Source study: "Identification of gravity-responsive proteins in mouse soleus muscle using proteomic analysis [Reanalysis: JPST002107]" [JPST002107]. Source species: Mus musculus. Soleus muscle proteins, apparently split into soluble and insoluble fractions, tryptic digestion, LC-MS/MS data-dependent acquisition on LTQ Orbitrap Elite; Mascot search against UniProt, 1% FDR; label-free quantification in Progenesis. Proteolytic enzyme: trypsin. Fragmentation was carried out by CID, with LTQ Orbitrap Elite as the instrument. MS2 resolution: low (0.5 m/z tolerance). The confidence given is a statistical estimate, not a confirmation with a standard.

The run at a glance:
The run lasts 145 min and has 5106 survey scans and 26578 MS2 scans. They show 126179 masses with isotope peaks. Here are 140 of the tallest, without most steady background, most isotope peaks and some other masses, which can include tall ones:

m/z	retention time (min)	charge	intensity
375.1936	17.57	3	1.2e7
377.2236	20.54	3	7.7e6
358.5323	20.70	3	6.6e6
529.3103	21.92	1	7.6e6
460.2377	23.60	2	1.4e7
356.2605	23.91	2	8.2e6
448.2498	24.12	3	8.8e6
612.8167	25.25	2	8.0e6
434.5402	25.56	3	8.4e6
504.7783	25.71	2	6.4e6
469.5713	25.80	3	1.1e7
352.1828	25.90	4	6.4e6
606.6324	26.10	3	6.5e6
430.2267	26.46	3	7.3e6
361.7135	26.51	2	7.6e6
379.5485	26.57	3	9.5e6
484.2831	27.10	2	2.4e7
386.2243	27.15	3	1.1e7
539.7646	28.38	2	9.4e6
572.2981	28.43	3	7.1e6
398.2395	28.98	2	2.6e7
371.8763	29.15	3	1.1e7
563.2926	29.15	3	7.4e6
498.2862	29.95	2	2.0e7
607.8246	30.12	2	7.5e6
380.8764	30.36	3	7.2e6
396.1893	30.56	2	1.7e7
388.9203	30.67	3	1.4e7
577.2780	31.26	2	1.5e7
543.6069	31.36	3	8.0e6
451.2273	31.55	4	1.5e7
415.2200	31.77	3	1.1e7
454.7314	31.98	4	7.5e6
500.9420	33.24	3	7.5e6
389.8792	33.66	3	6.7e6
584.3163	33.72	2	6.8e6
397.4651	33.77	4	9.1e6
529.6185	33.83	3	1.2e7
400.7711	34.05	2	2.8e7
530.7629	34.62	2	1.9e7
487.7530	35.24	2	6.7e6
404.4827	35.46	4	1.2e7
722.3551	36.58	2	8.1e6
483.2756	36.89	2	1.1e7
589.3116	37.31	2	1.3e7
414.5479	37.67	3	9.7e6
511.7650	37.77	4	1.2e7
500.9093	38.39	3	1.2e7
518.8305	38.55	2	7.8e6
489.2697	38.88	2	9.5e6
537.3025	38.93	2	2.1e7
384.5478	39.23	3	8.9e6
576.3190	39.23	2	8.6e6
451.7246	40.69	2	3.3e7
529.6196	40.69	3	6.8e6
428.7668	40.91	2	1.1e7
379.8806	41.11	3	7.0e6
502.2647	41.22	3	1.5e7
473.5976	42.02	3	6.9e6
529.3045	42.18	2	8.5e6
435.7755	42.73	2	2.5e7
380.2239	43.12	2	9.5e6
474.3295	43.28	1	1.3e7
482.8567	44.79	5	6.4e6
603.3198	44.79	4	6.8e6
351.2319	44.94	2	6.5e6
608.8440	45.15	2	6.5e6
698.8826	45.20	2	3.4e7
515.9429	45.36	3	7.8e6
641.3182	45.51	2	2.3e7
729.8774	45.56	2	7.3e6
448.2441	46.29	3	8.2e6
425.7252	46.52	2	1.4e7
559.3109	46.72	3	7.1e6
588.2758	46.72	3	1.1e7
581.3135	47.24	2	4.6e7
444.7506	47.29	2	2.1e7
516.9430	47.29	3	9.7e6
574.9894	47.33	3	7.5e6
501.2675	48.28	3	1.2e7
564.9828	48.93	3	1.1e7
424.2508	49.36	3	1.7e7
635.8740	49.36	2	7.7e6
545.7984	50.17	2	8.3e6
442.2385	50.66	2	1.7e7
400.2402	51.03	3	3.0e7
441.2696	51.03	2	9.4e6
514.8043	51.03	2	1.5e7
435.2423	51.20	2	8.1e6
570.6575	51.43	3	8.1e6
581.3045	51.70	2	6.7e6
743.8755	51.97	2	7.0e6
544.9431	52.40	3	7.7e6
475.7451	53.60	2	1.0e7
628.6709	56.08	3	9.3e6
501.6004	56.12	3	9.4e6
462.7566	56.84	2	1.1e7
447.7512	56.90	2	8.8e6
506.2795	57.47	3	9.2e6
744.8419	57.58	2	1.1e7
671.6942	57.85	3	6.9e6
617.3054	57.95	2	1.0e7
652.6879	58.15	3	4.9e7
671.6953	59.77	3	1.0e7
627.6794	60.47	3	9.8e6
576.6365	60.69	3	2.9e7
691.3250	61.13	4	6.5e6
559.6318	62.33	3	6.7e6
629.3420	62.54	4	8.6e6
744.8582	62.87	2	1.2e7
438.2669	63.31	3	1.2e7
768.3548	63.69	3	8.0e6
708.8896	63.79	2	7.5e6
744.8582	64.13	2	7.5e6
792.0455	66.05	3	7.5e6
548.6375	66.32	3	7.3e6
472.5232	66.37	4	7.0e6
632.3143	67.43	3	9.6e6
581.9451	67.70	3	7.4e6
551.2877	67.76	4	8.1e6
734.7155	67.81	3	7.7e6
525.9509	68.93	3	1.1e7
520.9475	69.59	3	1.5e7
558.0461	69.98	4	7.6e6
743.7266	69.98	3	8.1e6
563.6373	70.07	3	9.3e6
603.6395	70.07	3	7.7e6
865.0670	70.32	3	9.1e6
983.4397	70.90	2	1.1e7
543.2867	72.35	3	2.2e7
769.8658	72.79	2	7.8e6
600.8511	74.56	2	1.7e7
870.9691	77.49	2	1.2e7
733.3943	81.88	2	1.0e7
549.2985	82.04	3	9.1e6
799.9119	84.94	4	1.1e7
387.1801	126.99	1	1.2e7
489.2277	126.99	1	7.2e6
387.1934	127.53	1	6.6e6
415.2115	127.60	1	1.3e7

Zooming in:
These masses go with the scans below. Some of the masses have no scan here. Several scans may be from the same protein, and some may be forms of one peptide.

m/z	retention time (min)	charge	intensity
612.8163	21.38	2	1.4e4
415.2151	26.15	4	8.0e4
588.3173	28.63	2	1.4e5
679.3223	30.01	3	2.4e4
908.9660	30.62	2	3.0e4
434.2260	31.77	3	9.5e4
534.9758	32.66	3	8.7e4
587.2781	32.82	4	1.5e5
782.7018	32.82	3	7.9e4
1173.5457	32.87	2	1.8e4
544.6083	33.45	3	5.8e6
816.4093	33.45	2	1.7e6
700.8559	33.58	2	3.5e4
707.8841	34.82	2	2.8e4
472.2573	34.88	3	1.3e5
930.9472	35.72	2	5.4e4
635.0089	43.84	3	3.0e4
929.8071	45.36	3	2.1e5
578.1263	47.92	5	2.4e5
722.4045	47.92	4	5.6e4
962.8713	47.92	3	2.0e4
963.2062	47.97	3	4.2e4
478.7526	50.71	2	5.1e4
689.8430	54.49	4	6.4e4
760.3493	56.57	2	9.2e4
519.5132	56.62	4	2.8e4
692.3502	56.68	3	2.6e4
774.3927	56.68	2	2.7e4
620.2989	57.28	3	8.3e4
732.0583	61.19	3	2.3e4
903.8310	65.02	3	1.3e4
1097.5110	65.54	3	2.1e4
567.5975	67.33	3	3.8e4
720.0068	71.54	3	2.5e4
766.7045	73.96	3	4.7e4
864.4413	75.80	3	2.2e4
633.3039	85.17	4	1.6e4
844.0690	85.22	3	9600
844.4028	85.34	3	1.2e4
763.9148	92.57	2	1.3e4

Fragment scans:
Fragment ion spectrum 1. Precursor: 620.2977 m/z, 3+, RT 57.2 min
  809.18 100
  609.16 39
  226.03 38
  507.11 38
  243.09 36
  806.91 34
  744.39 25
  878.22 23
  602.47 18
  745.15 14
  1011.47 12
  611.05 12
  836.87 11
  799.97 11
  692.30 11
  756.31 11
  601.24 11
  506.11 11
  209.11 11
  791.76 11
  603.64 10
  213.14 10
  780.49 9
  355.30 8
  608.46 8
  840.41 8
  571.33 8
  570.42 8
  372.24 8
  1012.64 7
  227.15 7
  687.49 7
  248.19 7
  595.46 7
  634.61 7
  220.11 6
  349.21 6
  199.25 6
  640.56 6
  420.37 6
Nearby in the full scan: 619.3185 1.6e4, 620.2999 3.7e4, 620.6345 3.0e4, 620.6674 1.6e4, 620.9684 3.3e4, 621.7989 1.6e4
Proposed peptide: NQENFSSVLYKENMR (99%)
Source protein: Nebulin (Neb, A0A571BF58)
Fragment annotation: {"y(3)": 420.37, "y(6)": 840.41, "y(9)²⁺": 570.42, "y(11)²⁺": 687.49, "y(12)²⁺": 744.39, "y(13)²⁺": 809.18, "b(2)": 243.09, "b(3)": 372.24, "y(13)-H2O²⁺": 799.97, "b(2)-NH3": 226.03, "a(6)": 692.30}

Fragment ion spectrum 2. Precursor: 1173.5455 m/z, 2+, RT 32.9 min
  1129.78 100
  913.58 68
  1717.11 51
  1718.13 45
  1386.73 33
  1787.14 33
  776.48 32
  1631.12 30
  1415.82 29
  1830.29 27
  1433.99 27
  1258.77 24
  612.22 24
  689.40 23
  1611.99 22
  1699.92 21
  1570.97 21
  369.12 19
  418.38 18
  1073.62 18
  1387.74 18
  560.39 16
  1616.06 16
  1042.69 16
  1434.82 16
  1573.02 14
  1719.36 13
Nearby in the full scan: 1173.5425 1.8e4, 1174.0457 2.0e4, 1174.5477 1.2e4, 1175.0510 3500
Proposed peptide: SASALSISGGEEKSEHSEAADQR (99%)
Source protein: Nebulin (Neb, A0A571BF58)
Fragment annotation: {"y(3)": 418.38, "y(5)": 560.39, "y(6)": 689.40, "y(7)": 776.48, "y(8)": 913.58, "y(9)": 1042.69, "y(10)": 1129.78, "y(12)": 1386.73, "y(14)": 1573.02, "y(16)": 1717.11, "y(17)": 1830.29, "b(15)": 1433.99, "b(16)": 1570.97, "b(18)": 1787.14, "y(15)-H2O": 1611.99, "y(16)-NH3": 1699.92, "b(15)-H2O": 1415.82, "y(12) isotope": 1387.74, "b(15) isotope": 1434.82, "y(16) isotope": 1718.13}

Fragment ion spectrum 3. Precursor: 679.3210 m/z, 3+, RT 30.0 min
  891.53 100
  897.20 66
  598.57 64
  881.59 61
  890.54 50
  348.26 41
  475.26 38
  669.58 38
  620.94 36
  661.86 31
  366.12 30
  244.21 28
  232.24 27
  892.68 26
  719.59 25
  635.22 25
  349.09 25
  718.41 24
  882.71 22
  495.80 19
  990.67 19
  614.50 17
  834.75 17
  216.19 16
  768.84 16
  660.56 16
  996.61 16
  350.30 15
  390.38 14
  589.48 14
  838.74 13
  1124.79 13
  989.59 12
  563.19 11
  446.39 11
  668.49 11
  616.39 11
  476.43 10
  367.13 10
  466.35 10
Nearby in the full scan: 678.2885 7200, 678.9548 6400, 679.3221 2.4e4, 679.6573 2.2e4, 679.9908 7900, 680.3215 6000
Proposed peptide: TYYVAAVEVEWDYSPSR at M+1 (40%)
Source protein: Ceruloplasmin (Cp, Q61147), if the peptide is right
Fragment annotation: {"y(4)": 446.39, "y(12)²⁺": 719.59, "b(5)": 598.57, "b(6)": 669.58, "b(7)": 768.84, "b(9)": 996.61}

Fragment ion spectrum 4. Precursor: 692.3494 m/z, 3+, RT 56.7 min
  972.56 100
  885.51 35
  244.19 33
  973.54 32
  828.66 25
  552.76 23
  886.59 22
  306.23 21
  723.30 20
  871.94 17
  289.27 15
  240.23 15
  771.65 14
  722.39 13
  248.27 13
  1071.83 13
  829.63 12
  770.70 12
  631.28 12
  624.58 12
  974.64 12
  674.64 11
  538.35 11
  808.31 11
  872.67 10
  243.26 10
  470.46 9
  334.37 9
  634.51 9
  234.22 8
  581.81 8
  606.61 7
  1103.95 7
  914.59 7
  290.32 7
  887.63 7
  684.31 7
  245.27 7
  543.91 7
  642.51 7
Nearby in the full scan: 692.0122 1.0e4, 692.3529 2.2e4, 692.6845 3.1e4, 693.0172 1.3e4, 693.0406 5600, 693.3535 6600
Proposed peptide: WFKGDKELVSGGSC[+57.0215]YITK (99%)
Source protein: Titin (Ttn, A2ASS6)
Fragment annotation: {"y(2)": 248.27, "y(5)": 684.31, "y(6)": 771.65, "y(7)": 828.66, "y(8)": 885.51, "y(9)": 972.56, "y(10)": 1071.83, "b(2)": 334.37, "b(5)": 634.51, "b(9)": 1103.95, "b(9)²⁺": 552.76, "b(11)²⁺": 624.58, "b(16)²⁺": 914.59, "a(2)": 306.23, "a(5)": 606.61, "y(7) isotope": 829.63, "y(8) isotope": 886.59, "y(9) isotope": 973.54}

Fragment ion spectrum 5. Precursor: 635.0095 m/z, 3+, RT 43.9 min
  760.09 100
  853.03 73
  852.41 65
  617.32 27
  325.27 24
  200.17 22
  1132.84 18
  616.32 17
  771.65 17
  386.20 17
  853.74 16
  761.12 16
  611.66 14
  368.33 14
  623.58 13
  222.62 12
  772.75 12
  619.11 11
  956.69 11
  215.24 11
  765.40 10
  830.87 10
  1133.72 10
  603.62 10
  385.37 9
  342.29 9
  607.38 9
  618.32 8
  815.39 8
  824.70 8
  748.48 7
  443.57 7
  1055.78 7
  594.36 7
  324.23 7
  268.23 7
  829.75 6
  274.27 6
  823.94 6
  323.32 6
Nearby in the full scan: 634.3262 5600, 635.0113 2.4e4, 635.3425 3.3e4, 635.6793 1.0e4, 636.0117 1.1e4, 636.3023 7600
Proposed peptide: AKGQPYAITSDTPELRR (99%)
Source protein: Nebulin (Neb, A0A571BF58)
Fragment annotation: {"y(6)": 771.65, "y(10)²⁺": 594.36, "y(13)²⁺": 760.09, "y(14)²⁺": 823.94, "y(15)²⁺": 852.41, "y(16)³⁺": 611.66, "b(2)": 200.17, "b(4)": 385.37, "b(6)²⁺": 323.32, "b(8)": 829.75, "b(11)": 1132.84, "b(12)²⁺": 617.32, "y(8)-NH3": 956.69, "b(4)-NH3": 368.33, "b(11) isotope": 1133.72}

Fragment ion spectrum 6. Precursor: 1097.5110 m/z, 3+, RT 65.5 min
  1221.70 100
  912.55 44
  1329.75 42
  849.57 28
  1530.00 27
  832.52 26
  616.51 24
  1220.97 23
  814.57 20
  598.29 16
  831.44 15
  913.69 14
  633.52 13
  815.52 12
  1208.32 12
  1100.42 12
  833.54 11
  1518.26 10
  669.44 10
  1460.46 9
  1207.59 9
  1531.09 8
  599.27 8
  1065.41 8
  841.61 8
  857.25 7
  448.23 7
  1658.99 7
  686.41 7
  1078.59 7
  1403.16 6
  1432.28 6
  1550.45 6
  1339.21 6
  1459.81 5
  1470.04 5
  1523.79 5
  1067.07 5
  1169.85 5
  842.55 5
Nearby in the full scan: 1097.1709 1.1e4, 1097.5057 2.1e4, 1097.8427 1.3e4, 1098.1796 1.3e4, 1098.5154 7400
Proposed peptide: NAADNFSEPSESSGAITARDEIDAPNASLDPK at M+1 (25%); else NAADNFSEPSESSGAITARDEIDAPN[+0.9840]ASLDPK (10%)
Source protein: Titin (Ttn, A2ASS6), if the peptide is right
Fragment annotation (first sequence): {"y(8)": 841.61, "y(9)": 912.55, "y(16)²⁺": 857.25, "y(24)²⁺": 1220.97, "y(24)³⁺": 814.57, "y(27)²⁺": 1403.16, "y(28)²⁺": 1459.81, "b(6)": 633.52, "b(8)": 849.57, "b(8)-NH3": 832.52, "b(6)-NH3 or b(12)-H2O²⁺": 616.51, "b(8)-NH3 isotope": 833.54, "y(8) isotope": 842.55}

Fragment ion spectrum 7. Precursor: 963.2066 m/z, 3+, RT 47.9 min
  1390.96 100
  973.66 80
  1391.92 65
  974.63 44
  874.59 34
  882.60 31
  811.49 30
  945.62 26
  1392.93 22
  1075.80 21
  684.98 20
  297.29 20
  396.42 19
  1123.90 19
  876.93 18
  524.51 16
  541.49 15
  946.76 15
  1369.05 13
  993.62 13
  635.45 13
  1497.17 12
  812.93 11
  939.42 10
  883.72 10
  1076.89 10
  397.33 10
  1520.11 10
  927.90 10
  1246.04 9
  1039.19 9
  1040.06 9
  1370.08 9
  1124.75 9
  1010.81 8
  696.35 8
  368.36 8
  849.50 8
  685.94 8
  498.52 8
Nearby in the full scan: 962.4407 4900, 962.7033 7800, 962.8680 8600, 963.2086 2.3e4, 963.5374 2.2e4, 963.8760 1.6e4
Proposed peptide: RPASEPHVVPQAVKPAVIQAPSETHIK at M+1 (85%)
Source protein: Titin (Ttn, A2ASS6)
Fragment annotation: {"y(4)": 498.52, "y(7)": 811.49, "y(8)": 882.60, "y(9)": 1010.81, "y(10)": 1123.90, "y(13)": 1390.96, "y(13)²⁺": 696.35, "b(5)": 541.49, "b(8)": 874.59, "b(9)": 973.66, "b(12)²⁺": 635.45, "b(13)": 1369.05, "b(13)²⁺": 684.98, "b(18)²⁺": 939.42, "b(24)²⁺": 1246.04, "b(25)³⁺": 876.93, "y(9)-NH3": 993.62, "y(24)-NH3³⁺": 849.50, "b(5)-NH3": 524.51, "a(3)": 297.29, "y(8) isotope": 883.72, "b(9) isotope": 974.63, "y(10) isotope": 1124.75, "b(13) isotope": 1370.08, "y(13) isotope": 1391.92}

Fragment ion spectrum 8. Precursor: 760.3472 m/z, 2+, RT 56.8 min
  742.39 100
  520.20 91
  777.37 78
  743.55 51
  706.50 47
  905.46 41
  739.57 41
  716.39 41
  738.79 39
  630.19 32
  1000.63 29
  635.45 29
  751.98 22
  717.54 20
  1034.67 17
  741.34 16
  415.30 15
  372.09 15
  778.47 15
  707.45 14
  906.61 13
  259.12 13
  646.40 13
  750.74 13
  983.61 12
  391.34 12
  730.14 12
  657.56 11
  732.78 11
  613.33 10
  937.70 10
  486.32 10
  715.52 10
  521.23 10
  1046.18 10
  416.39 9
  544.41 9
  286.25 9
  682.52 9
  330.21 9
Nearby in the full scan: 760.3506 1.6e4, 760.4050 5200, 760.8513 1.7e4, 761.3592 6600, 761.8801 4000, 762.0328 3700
Proposed peptide: [+43.0058]-LEEAEKAADESER (85%)
Source protein: Tropomyosin beta chain (Tpm2, P58774) (or a close relative)
Fragment annotation: {"y(3)": 391.34, "y(4)": 520.20, "y(5)": 635.45, "y(6)": 706.50, "y(7)": 777.37, "y(8)": 905.46, "y(9)": 1034.67, "y(12)²⁺": 682.52, "b(2)": 286.25, "b(3)": 415.30, "b(4)": 486.32, "b(9)": 1000.63, "b(9)-NH3": 983.61, "a(6)": 715.52, "y(4) isotope": 521.23, "y(6) isotope": 707.45, "y(7) isotope": 778.47, "y(8) isotope": 906.61}

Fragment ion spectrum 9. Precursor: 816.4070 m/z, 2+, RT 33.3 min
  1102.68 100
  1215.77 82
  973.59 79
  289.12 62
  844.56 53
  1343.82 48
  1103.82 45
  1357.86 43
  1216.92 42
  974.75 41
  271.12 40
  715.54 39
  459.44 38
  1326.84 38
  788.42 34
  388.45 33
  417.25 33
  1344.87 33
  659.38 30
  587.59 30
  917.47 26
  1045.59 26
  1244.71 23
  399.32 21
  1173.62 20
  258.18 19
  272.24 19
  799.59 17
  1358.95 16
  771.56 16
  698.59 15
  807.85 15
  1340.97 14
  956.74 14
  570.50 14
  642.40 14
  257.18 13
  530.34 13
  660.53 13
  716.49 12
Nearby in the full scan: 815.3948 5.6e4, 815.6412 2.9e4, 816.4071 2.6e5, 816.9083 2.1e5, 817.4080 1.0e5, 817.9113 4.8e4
Proposed peptide: C[+57.0215]KQLEEEQQALQK (99%)
Source protein: Tropomyosin beta chain (Tpm2, P58774)
Fragment annotation: {"y(3)": 388.45, "y(4)": 459.44, "y(6)": 715.54, "y(7)": 844.56, "y(8)": 973.59, "y(9)": 1102.68, "y(10)": 1215.77, "y(11)": 1343.82, "b(2)": 289.12, "b(3)": 417.25, "b(4)": 530.34, "b(5)": 659.38, "b(6)": 788.42, "b(7)": 917.47, "b(8)": 1045.59, "b(9)": 1173.62, "b(10)": 1244.71, "b(11)": 1357.86, "y(2)-NH3": 258.18, "y(5)-NH3": 570.50, "y(6)-NH3": 698.59, "b(3)-H2O": 399.32, "b(5)-NH3": 642.40, "y(5) or b(9)²⁺": 587.59, "prec-H2O²⁺": 807.85, "b(5) isotope": 660.53, "y(6) isotope": 716.49, "y(8) isotope": 974.75, "y(9) isotope": 1103.82, "y(10) isotope": 1216.92, "y(11) isotope": 1344.87, "b(11) isotope": 1358.95}

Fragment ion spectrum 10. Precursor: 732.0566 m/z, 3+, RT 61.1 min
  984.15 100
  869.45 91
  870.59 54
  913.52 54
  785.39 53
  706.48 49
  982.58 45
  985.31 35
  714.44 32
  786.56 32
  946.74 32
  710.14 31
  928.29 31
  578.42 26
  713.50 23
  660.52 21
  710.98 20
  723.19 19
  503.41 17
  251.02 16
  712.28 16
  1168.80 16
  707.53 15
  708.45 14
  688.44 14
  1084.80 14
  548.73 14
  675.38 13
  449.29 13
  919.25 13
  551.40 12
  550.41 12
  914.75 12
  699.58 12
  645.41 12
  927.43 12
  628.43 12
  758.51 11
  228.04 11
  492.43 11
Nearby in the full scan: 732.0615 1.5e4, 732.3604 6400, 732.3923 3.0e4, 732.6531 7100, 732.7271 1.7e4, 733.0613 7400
Proposed peptide: VKLNQENLSSVLYKENMGK (99%)
Source protein: Nebulin (Neb, A0A571BF58)
Fragment annotation: {"y(4)": 449.29, "y(5)": 578.42, "y(6)": 706.48, "y(7)": 869.45, "y(8)": 982.58, "y(10)": 1168.80, "y(11)²⁺": 628.43, "y(16)²⁺": 927.43, "y(17)²⁺": 984.15, "b(6)": 712.28, "y(6)-H2O": 688.44, "b(2) or b(4)²⁺": 228.04, "b(10)-H2O²⁺ or b(10)-NH3²⁺": 548.73, "y(6) isotope": 707.53}

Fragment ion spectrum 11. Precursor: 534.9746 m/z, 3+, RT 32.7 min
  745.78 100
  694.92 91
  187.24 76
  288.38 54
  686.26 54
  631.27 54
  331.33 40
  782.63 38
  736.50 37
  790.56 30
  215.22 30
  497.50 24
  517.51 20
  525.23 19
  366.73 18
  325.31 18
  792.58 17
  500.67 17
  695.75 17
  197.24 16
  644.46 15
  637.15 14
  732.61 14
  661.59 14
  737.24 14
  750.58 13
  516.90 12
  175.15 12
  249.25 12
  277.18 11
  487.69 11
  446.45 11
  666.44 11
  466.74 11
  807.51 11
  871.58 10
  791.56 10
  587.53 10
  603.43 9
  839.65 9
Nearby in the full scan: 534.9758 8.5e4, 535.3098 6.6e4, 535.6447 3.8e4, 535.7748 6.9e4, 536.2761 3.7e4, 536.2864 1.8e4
Proposed peptide: ITQSLKAEASKDIAK (99%)
Source protein: Titin (Ttn, A2ASS6)
Fragment annotation: {"y(3)": 331.33, "y(4)": 446.45, "y(6)": 661.59, "y(7)": 732.61, "y(7)²⁺": 366.73, "y(9)²⁺": 466.74, "y(11)²⁺": 587.53, "y(12)²⁺": 631.27, "y(13)²⁺": 694.92, "y(14)²⁺": 745.78, "y(14)³⁺": 497.50, "b(2)": 215.22, "b(8)": 871.58, "b(12)²⁺": 637.15, "y(6)-NH3": 644.46, "b(2)-H2O": 197.24, "b(3)-H2O": 325.31, "a(2)": 187.24}

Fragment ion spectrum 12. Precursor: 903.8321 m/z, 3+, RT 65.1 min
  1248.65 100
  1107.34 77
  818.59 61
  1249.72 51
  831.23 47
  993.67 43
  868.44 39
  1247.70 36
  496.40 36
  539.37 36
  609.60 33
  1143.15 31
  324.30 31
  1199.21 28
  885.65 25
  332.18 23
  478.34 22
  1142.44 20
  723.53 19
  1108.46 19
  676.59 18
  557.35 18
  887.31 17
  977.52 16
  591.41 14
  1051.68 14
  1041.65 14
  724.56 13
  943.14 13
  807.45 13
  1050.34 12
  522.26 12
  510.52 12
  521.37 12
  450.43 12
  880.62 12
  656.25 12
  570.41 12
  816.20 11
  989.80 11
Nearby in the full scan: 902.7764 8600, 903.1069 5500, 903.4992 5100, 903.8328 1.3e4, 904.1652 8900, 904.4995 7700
Proposed peptide: TPILAINPIDRPGEPENLHIADKGK at M+1 (80%)
Source protein: Titin (Ttn, A2ASS6), if the peptide is right
Fragment annotation: {"y(3)": 332.18, "y(15)²⁺": 831.23, "y(18)²⁺": 993.67, "y(20)²⁺": 1107.34, "y(22)²⁺": 1199.21, "b(5)": 496.40, "b(6)": 609.60, "b(7)": 723.53, "y(19)-H2O²⁺": 1041.65, "b(5)-H2O": 478.34, "b(6)-H2O": 591.41}

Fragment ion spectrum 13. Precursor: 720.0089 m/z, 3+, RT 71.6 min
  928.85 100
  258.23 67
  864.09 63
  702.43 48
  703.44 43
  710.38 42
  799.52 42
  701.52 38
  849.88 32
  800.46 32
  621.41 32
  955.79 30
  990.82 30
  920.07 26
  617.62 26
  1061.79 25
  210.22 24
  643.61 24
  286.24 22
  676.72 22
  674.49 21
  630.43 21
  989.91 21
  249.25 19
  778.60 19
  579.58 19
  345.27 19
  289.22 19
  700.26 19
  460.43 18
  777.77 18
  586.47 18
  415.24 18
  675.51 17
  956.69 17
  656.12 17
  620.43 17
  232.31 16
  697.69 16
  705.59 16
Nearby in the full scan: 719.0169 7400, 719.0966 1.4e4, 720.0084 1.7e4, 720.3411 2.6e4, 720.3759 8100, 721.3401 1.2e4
Proposed peptide: MVEAAKGAAANPENEDQQQR at M+1 (50%)
Source protein: Talin-2 (Tln2, Q71LX4), if the peptide is right
Fragment annotation: {"y(5)": 674.49, "y(12)²⁺": 700.26, "b(6)": 630.43, "b(9)²⁺": 415.24, "y(2)-NH3": 286.24, "y(16)²⁺ or b(17)²⁺": 864.09}

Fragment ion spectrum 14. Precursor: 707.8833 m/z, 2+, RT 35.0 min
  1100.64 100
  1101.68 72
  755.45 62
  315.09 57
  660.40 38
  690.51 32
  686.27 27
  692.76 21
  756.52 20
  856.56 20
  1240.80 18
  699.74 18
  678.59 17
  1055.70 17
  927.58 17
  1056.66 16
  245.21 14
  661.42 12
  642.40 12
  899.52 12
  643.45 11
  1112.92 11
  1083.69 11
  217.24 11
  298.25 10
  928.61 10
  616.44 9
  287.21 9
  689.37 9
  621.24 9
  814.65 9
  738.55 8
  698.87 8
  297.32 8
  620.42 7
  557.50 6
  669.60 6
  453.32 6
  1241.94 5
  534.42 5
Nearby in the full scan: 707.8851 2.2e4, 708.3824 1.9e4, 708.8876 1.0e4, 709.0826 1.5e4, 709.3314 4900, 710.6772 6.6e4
Proposed peptide: SARPFTPGLQGQR (99%)
Source protein: Synaptopodin 2-like protein (Synpo2l, Q8BWB1)
Fragment annotation: {"y(7)": 755.45, "y(8)": 856.56, "y(10)": 1100.64, "b(3)": 315.09, "b(6)": 660.40, "b(9)": 927.58, "b(10)": 1055.70, "b(12)": 1240.80, "y(7)-NH3": 738.55, "y(10)-NH3": 1083.69, "b(3)-H2O": 297.32, "b(3)-NH3": 298.25, "b(6)-H2O": 642.40, "a(3)": 287.21, "prec-H2O²⁺": 698.87, "b(6) isotope": 661.42, "y(7) isotope": 756.52, "b(9) isotope": 928.61, "y(10) isotope": 1101.68, "b(12) isotope": 1241.94}

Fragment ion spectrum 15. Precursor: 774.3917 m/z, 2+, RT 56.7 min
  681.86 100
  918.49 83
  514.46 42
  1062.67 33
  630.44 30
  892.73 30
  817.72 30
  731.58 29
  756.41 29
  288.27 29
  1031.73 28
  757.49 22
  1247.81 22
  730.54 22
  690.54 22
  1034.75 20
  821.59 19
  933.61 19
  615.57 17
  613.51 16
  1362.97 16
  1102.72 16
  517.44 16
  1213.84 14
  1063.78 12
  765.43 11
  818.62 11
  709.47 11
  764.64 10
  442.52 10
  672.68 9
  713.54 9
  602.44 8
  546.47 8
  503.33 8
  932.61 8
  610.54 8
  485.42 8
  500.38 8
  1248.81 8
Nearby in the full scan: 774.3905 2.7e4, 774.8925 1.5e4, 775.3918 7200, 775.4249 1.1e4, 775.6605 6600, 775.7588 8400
Proposed peptide: GQPYAITSDTPELR (99%)
Source protein: Nebulin (Neb, A0A571BF58)
Fragment annotation: {"y(2)": 288.27, "y(4)": 514.46, "y(5)": 615.57, "y(6)": 730.54, "y(7)": 817.72, "y(8)": 918.49, "y(9)": 1031.73, "y(10)": 1102.72, "y(12)": 1362.97, "y(12)²⁺": 681.86, "b(5)": 517.44, "b(6)": 630.44, "b(7)": 731.58, "b(8)": 818.62, "b(9)": 933.61, "b(10)": 1034.75, "y(11)-H2O": 1247.81, "b(5)-NH3": 500.38, "b(6)-NH3": 613.51, "a(6)": 602.44, "b(7)-H2O or y(6)-NH3": 713.54, "prec-H2O²⁺": 765.43}

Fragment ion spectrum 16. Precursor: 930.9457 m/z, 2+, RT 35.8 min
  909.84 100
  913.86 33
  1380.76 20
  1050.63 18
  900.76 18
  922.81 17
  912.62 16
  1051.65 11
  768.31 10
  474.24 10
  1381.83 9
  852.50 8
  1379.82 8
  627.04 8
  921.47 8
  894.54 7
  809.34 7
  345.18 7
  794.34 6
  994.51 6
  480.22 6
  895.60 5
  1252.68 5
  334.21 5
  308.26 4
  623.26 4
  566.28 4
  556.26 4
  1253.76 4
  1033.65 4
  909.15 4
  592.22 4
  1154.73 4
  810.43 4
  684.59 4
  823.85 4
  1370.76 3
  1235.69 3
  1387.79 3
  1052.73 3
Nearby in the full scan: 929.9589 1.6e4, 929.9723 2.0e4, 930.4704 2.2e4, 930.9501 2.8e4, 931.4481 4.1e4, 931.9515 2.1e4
Proposed peptide: [+43.0058]-HIAEDSDRKYEEVAR (35%)
Source protein: Tropomyosin beta chain (Tpm2, P58774), if the peptide is right
Fragment annotation: {"y(3)": 345.18, "y(4)": 474.24, "y(7)": 894.54, "y(8)": 1050.63, "y(10)": 1252.68, "y(10)²⁺": 627.04, "y(11)²⁺": 684.59, "b(11)": 1387.79, "y(8)-NH3": 1033.65, "y(10)-NH3": 1235.69, "b(7)-NH3": 794.34, "b(11)-NH3": 1370.76, "prec-NH3²⁺": 922.81, "y(7) isotope": 895.60, "y(8) isotope": 1051.65, "y(10) isotope": 1253.76}

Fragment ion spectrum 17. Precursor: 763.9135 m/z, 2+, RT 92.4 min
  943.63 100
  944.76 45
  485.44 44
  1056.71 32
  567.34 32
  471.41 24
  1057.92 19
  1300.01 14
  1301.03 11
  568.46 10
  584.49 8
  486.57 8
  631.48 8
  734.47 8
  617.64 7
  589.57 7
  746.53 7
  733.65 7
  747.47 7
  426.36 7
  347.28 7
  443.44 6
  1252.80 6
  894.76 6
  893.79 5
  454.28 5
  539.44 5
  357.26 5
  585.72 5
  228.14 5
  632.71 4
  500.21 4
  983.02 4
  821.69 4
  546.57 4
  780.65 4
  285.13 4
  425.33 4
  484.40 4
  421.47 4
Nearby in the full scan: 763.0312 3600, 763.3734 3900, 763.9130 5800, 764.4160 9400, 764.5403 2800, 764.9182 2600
Proposed peptide: [+57.0215]-GIGWLPLGSLEAEK (60%)
Source protein: Nebulin (Neb, A0A571BF58), if the peptide is right
Fragment annotation: {"y(3)": 347.28, "y(5)": 589.57, "y(7)": 733.65, "y(9)": 943.63, "y(10)": 1056.71, "y(12)": 1300.01, "b(2)": 228.14, "b(3)": 285.13, "b(4)": 471.41, "b(5)": 584.49, "a(4)": 443.44, "y(9) isotope": 944.76, "y(12) isotope": 1301.03}

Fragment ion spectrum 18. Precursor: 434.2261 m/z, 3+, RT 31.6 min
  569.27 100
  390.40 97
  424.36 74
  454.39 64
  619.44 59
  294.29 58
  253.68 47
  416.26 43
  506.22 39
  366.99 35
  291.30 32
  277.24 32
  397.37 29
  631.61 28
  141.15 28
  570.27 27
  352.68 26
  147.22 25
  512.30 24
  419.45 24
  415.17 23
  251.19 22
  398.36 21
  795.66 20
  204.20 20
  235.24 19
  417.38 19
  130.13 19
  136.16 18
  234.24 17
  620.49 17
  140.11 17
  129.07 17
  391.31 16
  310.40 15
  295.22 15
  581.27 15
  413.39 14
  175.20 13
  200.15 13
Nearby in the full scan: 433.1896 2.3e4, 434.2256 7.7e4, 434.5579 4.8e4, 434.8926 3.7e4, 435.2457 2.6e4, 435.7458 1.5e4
Proposed peptide: EM[+15.9949]KTGGKYVSGK (95%)
Source protein: BTB/POZ domain-containing protein 8 (Btbd8, D3YUB6)
Fragment annotation: {"y(1)": 147.22, "y(2)": 204.20, "y(3)": 291.30, "y(4)": 390.40, "y(8)": 795.66, "b(2)": 277.24, "b(4)²⁺": 253.68, "b(10)³⁺": 366.99, "b(9)²⁺ or b(4)": 506.22, "imm(Y)": 136.16, "y(4) isotope": 391.31}

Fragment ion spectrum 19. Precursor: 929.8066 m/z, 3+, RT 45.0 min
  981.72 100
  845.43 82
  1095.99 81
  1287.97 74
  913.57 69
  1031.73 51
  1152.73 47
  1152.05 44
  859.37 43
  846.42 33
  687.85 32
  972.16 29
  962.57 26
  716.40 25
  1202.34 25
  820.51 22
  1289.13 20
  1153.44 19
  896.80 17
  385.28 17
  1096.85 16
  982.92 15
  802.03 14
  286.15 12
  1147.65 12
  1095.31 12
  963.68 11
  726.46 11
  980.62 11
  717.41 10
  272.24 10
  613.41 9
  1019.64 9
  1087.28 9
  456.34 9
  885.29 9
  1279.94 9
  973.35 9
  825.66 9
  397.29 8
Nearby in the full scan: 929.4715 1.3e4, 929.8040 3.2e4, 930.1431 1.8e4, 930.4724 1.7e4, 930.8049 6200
Proposed peptide: VLGDVIEVHGKHEERQ[+0.9840]DEHGFISR (70%); else VLGDVIEVHGKHEER[+0.9840]QDEHGFISR (15%)
Positional isomers that this scan does not fully resolve.
Source protein: Alpha-crystallin B chain (Cryab, P23927)
Fragment annotation (first sequence): {"y(6)": 716.40, "y(7)": 845.43, "y(11)²⁺": 687.85, "y(14)²⁺": 885.29, "y(15)²⁺": 913.57, "y(16)²⁺": 981.72, "y(17)²⁺": 1031.73, "y(18)²⁺": 1095.99, "y(19)²⁺": 1152.73, "y(20)²⁺": 1202.34, "y(20)³⁺": 802.03, "y(22)²⁺": 1287.97, "y(22)³⁺": 859.37, "y(23)³⁺": 896.80, "b(4)": 385.28, "b(7)": 726.46, "b(9)": 962.57, "b(10)": 1019.64, "b(11)": 1147.65, "b(17)²⁺": 972.16, "a(5)": 456.34, "y(6) isotope": 717.41, "y(7) isotope": 846.42, "b(9) isotope": 963.68}

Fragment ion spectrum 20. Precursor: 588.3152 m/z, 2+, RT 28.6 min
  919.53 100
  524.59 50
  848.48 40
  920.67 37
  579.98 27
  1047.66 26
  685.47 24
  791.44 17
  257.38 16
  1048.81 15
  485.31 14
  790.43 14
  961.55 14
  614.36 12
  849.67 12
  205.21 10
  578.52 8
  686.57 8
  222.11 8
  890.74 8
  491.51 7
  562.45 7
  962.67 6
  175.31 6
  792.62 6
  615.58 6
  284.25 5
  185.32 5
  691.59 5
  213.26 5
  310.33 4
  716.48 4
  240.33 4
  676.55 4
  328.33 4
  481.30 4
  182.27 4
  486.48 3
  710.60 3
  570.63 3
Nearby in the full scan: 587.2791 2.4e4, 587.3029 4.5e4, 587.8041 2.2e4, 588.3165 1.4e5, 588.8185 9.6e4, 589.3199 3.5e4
Proposed peptide: KKAYAEFYR (99%)
Source protein: Cytochrome c oxidase subunit 6C (Cox6c, Q9CPQ1)
Fragment annotation: {"y(1)": 175.31, "y(3)": 485.31, "y(4)": 614.36, "y(5)": 685.47, "y(6)": 848.48, "y(7)": 919.53, "y(8)": 1047.66, "y(8)²⁺": 524.59, "b(2)": 257.38, "b(3)": 328.33, "b(4)": 491.51, "b(5)": 562.45, "b(6)": 691.59, "b(2)-NH3": 240.33, "b(3)-H2O": 310.33, "y(3) isotope": 486.48, "y(5) isotope": 686.57, "y(6) isotope": 849.67, "y(7) isotope": 920.67, "y(8) isotope": 1048.81}

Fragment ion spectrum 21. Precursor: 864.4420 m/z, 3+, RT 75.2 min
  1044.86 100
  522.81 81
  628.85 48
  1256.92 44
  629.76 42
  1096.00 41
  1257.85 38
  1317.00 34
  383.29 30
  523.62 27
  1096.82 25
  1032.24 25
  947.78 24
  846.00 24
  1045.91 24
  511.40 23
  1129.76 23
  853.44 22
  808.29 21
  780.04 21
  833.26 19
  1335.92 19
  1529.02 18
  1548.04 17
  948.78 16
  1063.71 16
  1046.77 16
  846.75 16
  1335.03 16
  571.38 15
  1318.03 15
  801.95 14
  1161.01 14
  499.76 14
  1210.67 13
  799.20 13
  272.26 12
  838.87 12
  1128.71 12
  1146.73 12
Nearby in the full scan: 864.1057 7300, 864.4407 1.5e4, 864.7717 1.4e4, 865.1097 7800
Proposed peptide: GLTEQQTQFTSLPDPPEVEFAKK at M+1 (85%)
Source protein: Nebulin (Neb, A0A571BF58)
Fragment annotation: {"y(8)": 947.78, "y(9)": 1044.86, "y(9)²⁺": 522.81, "y(11)": 1256.92, "y(11)²⁺": 628.85, "y(15)²⁺": 853.44, "y(19)²⁺": 1096.00, "y(21)²⁺": 1210.67, "b(3)": 272.26, "b(12)": 1335.03, "b(4)-H2O": 383.29, "b(5)-H2O": 511.40, "b(14)-H2O": 1529.02, "y(8) isotope": 948.78, "y(9) isotope": 1045.91, "y(11) isotope": 1257.85}

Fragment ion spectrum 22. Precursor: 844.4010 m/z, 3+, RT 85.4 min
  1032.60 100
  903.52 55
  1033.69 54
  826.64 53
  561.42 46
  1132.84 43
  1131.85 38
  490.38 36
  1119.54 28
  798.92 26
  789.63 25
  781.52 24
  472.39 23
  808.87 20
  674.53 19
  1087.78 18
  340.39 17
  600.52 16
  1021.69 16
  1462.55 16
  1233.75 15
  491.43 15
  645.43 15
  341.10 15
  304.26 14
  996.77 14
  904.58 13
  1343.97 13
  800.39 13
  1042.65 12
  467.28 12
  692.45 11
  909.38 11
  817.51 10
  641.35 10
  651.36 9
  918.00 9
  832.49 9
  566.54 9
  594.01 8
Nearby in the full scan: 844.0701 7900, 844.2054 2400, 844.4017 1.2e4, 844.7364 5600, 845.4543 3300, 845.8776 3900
Proposed peptide: DKLDKYFMEQTVEDN[+0.9840]LAWER (70%); else DKLDKYFMEQ[+0.9840]TVEDNLAWER (10%); else DKLDKYFMEQTVEDNLAWER at M+1 (5%)
Source protein: Myomesin 2 (Myom2, Q14BI5)
Fragment annotation (first sequence): {"y(2)": 304.26, "y(3)": 490.38, "y(4)": 561.42, "y(5)": 674.53, "y(6)": 789.63, "y(7)": 904.58, "y(9)": 1132.84, "y(10)": 1233.75, "b(4)": 472.39, "b(5)": 600.52, "b(3)-NH3": 340.39, "b(17)²⁺ or y(16)-H2O²⁺": 1021.69, "y(3) isotope": 491.43}

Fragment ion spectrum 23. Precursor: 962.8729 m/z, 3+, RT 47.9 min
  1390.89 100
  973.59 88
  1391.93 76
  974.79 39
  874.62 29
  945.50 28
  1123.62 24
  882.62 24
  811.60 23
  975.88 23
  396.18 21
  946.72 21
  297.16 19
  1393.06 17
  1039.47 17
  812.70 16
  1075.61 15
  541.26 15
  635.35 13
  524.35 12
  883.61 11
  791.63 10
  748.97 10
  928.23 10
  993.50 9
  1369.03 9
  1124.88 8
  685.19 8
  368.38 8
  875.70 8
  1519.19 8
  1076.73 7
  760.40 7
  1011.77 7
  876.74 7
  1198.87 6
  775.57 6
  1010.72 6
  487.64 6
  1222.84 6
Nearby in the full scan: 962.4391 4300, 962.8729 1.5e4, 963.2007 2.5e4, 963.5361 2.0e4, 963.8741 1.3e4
Proposed peptide: RPASEPHVVPQAVKPAVIQAPSETHIK (99%)
Source protein: Titin (Ttn, A2ASS6)
Fragment annotation: {"y(7)": 811.60, "y(8)": 882.62, "y(9)": 1010.72, "y(10)": 1123.62, "y(11)": 1222.84, "y(13)": 1390.89, "y(14)": 1519.19, "y(14)²⁺": 760.40, "b(5)": 541.26, "b(7)": 775.57, "b(8)": 874.62, "b(9)": 973.59, "b(9)²⁺": 487.64, "b(11)": 1198.87, "b(12)²⁺": 635.35, "b(13)": 1369.03, "b(13)²⁺": 685.19, "b(14)²⁺": 748.97, "b(5)-NH3": 524.35, "a(3)": 297.16, "b(8) isotope": 875.70, "y(8) isotope": 883.61, "b(9) isotope": 974.79, "y(13) isotope": 1391.93}

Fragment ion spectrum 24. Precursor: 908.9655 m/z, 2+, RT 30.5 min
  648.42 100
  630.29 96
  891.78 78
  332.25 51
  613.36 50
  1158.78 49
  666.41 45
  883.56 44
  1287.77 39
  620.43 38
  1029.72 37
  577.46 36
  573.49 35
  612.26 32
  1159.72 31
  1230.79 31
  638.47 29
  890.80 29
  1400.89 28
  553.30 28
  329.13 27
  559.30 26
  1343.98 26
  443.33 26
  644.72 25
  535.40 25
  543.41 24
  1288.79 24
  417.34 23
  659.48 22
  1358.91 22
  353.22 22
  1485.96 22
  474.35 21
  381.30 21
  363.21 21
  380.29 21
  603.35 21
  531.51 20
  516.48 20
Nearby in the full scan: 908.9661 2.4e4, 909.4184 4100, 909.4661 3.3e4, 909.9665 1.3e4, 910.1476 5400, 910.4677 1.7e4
Proposed peptide: C[+57.0215]KQLEEEQQALQK[+57.0215]K (35%)
Source protein: Tropomyosin beta chain (Tpm2, P58774), if the peptide is right
Fragment annotation: {"y(2)": 332.25, "y(4)": 573.49, "y(8)": 1029.72, "y(9)": 1158.78, "y(10)": 1287.77, "y(11)": 1400.89, "b(3)": 417.34, "b(5)": 659.48, "b(12)": 1485.96, "y(3)-NH3": 443.33, "y(10)²⁺ or y(5)": 644.72, "y(9) isotope": 1159.72, "y(10) isotope": 1288.79}

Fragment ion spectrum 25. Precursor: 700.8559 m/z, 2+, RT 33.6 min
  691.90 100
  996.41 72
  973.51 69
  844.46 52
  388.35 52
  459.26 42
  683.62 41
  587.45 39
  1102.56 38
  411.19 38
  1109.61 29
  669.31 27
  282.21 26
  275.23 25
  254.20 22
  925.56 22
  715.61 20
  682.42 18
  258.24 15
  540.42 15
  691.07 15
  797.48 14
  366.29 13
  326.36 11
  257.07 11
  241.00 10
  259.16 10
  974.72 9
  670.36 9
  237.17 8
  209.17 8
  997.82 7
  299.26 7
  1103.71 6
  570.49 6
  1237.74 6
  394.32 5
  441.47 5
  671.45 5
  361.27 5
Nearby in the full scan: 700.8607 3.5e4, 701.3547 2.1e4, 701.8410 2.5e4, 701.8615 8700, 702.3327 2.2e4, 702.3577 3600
Proposed peptide: unknown

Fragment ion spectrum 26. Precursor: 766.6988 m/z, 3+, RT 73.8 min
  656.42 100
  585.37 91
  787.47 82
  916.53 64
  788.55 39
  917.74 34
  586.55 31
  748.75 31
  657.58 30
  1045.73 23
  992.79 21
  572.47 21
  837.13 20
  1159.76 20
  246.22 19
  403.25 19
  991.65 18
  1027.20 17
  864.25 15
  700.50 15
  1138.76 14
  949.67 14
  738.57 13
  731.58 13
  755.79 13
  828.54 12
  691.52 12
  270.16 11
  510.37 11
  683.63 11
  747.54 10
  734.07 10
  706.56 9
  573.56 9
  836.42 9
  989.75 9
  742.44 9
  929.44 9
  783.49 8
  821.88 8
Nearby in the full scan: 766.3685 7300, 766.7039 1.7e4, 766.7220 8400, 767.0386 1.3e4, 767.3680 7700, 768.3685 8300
Proposed peptide: WKAANEAGYFN[+0.9840]EEMAPIEVK (60%); else WKAANEAGYFNEEMAPIEVK at M+1 (15%); else WKAAN[+0.9840]EAGYFNEEMAPIEVK (15%)
Source protein: 3-ketoacyl-CoA thiolase, mitochondrial (Acaa2, Q8BWT1)
Fragment annotation (first sequence): {"y(2)": 246.22, "y(5)": 585.37, "y(6)": 656.42, "y(7)": 787.47, "y(8)": 916.53, "y(15)²⁺": 864.25, "y(18)²⁺": 992.79, "b(6)": 700.50, "b(8)": 828.54, "b(9)": 991.65, "b(14)²⁺": 821.88, "b(18)²⁺": 1027.20, "b(13)-H2O²⁺": 747.54, "y(5) isotope": 586.55, "y(6) isotope": 657.58, "y(7) isotope": 788.55}

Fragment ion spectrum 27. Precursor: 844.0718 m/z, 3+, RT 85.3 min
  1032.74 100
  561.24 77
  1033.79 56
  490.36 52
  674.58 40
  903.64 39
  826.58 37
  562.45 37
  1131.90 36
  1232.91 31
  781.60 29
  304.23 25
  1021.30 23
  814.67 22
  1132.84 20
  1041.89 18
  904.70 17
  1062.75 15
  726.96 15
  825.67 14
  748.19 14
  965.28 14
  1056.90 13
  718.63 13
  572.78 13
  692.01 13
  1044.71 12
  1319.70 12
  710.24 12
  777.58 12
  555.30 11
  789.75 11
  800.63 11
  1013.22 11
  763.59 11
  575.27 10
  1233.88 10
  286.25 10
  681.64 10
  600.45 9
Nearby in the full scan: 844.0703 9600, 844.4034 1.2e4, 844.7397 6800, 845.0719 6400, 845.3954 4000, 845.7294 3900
Proposed peptide: DKLDKYFMEQTVEDNLAWER (99%)
Source protein: Myomesin 2 (Myom2, Q14BI5)
Fragment annotation: {"y(2)": 304.23, "y(3)": 490.36, "y(4)": 561.24, "y(5)": 674.58, "y(7)": 903.64, "y(8)": 1032.74, "y(9)": 1131.90, "y(10)": 1232.91, "b(5)": 600.45, "b(6)": 763.59, "b(8)": 1041.89, "b(13)²⁺": 814.67, "y(2)-H2O": 286.25, "b(17)²⁺ or y(16)-H2O²⁺": 1021.30, "y(7) isotope": 904.70, "y(8) isotope": 1033.79, "y(9) isotope": 1132.84, "y(10) isotope": 1233.88}

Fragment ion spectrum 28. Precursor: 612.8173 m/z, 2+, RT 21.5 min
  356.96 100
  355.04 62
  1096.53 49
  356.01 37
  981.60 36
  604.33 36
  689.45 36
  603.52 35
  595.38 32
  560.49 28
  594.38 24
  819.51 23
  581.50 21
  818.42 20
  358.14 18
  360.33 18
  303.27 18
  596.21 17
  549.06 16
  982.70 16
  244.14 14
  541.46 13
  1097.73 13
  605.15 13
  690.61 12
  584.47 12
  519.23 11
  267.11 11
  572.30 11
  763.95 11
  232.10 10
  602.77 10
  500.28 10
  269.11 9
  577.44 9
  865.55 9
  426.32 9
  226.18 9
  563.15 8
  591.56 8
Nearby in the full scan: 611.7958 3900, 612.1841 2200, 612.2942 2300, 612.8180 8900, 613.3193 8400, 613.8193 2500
Proposed peptide: KDYEESIKGR (99%)
Source protein: Nebulin (Neb, A0A571BF58)
Fragment annotation: {"y(2)": 232.10, "y(3)": 360.33, "y(5)": 560.49, "y(6)": 689.45, "y(7)": 818.42, "y(8)": 981.60, "y(9)": 1096.53, "y(9)²⁺": 549.06, "b(2)": 244.14, "b(7)": 865.55, "b(2)-H2O": 226.18, "b(4)-NH3": 519.23, "prec-H2O²⁺": 603.52, "y(6) isotope": 690.61, "y(8) isotope": 982.70}

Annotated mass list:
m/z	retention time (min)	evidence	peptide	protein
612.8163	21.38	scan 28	KDYEESIKGR	Neb
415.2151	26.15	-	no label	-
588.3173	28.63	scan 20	KKAYAEFYR	Cox6c
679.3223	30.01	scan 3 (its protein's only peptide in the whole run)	TYYVAAVEVEWDYSPSR at M+1 (only a guess)	Cp, if the peptide is right (rests on one peptide)
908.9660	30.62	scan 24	C[+57.0215]KQLEEEQQALQK[+57.0215]K (only a guess)	Tpm2, if the peptide is right
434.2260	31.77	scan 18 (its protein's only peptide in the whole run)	EM[+15.9949]KTGGKYVSGK	Btbd8 (rests on one peptide)
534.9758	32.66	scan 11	ITQSLKAEASKDIAK	Ttn
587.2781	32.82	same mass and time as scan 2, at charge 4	SASALSISGGEEKSEHSEAADQR	Neb
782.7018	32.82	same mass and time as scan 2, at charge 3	SASALSISGGEEKSEHSEAADQR	Neb
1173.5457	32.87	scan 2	SASALSISGGEEKSEHSEAADQR	Neb
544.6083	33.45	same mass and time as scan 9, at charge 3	C[+57.0215]KQLEEEQQALQK	Tpm2
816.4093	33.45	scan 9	C[+57.0215]KQLEEEQQALQK	Tpm2
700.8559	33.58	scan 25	no label	-
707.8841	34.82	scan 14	SARPFTPGLQGQR	Synpo2l
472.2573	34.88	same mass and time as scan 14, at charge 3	SARPFTPGLQGQR	Synpo2l
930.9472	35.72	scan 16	[+43.0058]-HIAEDSDRKYEEVAR (only a guess)	Tpm2, if the peptide is right
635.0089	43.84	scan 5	AKGQPYAITSDTPELRR	Neb
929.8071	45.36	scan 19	VLGDVIEVHGKHEERQ[+0.9840]DEHGFISR (site uncertain)	Cryab
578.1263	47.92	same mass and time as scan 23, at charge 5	RPASEPHVVPQAVKPAVIQAPSETHIK	Ttn
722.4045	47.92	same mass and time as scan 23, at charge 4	RPASEPHVVPQAVKPAVIQAPSETHIK	Ttn
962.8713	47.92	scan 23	RPASEPHVVPQAVKPAVIQAPSETHIK	Ttn
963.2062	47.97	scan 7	RPASEPHVVPQAVKPAVIQAPSETHIK at M+1	Ttn
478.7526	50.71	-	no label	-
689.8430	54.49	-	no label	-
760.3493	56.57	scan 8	[+43.0058]-LEEAEKAADESER	Tpm2 (or a close relative)
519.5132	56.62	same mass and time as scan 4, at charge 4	WFKGDKELVSGGSC[+57.0215]YITK	Ttn
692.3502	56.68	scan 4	WFKGDKELVSGGSC[+57.0215]YITK	Ttn
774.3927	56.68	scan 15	GQPYAITSDTPELR	Neb
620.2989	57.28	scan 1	NQENFSSVLYKENMR	Neb
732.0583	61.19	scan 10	VKLNQENLSSVLYKENMGK	Neb
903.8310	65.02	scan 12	TPILAINPIDRPGEPENLHIADKGK at M+1 (uncertain)	Ttn, if the peptide is right
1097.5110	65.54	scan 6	NAADNFSEPSESSGAITARDEIDAPNASLDPK at M+1 (only a guess)	Ttn, if the peptide is right
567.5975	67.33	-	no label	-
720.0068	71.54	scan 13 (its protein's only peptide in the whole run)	MVEAAKGAAANPENEDQQQR at M+1 (only a guess)	Tln2, if the peptide is right (rests on one peptide)
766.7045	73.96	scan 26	WKAANEAGYFN[+0.9840]EEMAPIEVK (modification uncertain)	Acaa2
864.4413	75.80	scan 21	GLTEQQTQFTSLPDPPEVEFAKK at M+1	Neb
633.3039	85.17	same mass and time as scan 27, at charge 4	DKLDKYFMEQTVEDNLAWER	Myom2
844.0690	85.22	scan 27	DKLDKYFMEQTVEDNLAWER	Myom2
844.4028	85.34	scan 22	DKLDKYFMEQTVEDN[+0.9840]LAWER (modification uncertain)	Myom2
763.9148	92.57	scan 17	[+57.0215]-GIGWLPLGSLEAEK (uncertain)	Neb, if the peptide is right

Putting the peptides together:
- Scans 1, 2, 5, 10, 15, 21 and 28: 7 peptides of Nebulin (Neb, A0A571BF58). These scans cover residues 103-119, 240-262, 6698-6707, 7118-7136, 7214-7228 and 7392-7414 of its 7523 residues. Scan 17 may belong here too.
- Scans 4, 7, 11 and 23: 3 peptides of Titin (Ttn, A2ASS6). These scans cover residues 753-779, 5127-5144 and 34509-34523 of its 35213 residues. Scans 6 and 12 may belong here too.
- Scans 8 and 9: 2 peptides of Tropomyosin beta chain (Tpm2, P58774). These scans cover residues 36-48 and 113-125 of its 284 residues. 1 of the peptides could also come from a close relative. Scans 16 and 24 may belong here too.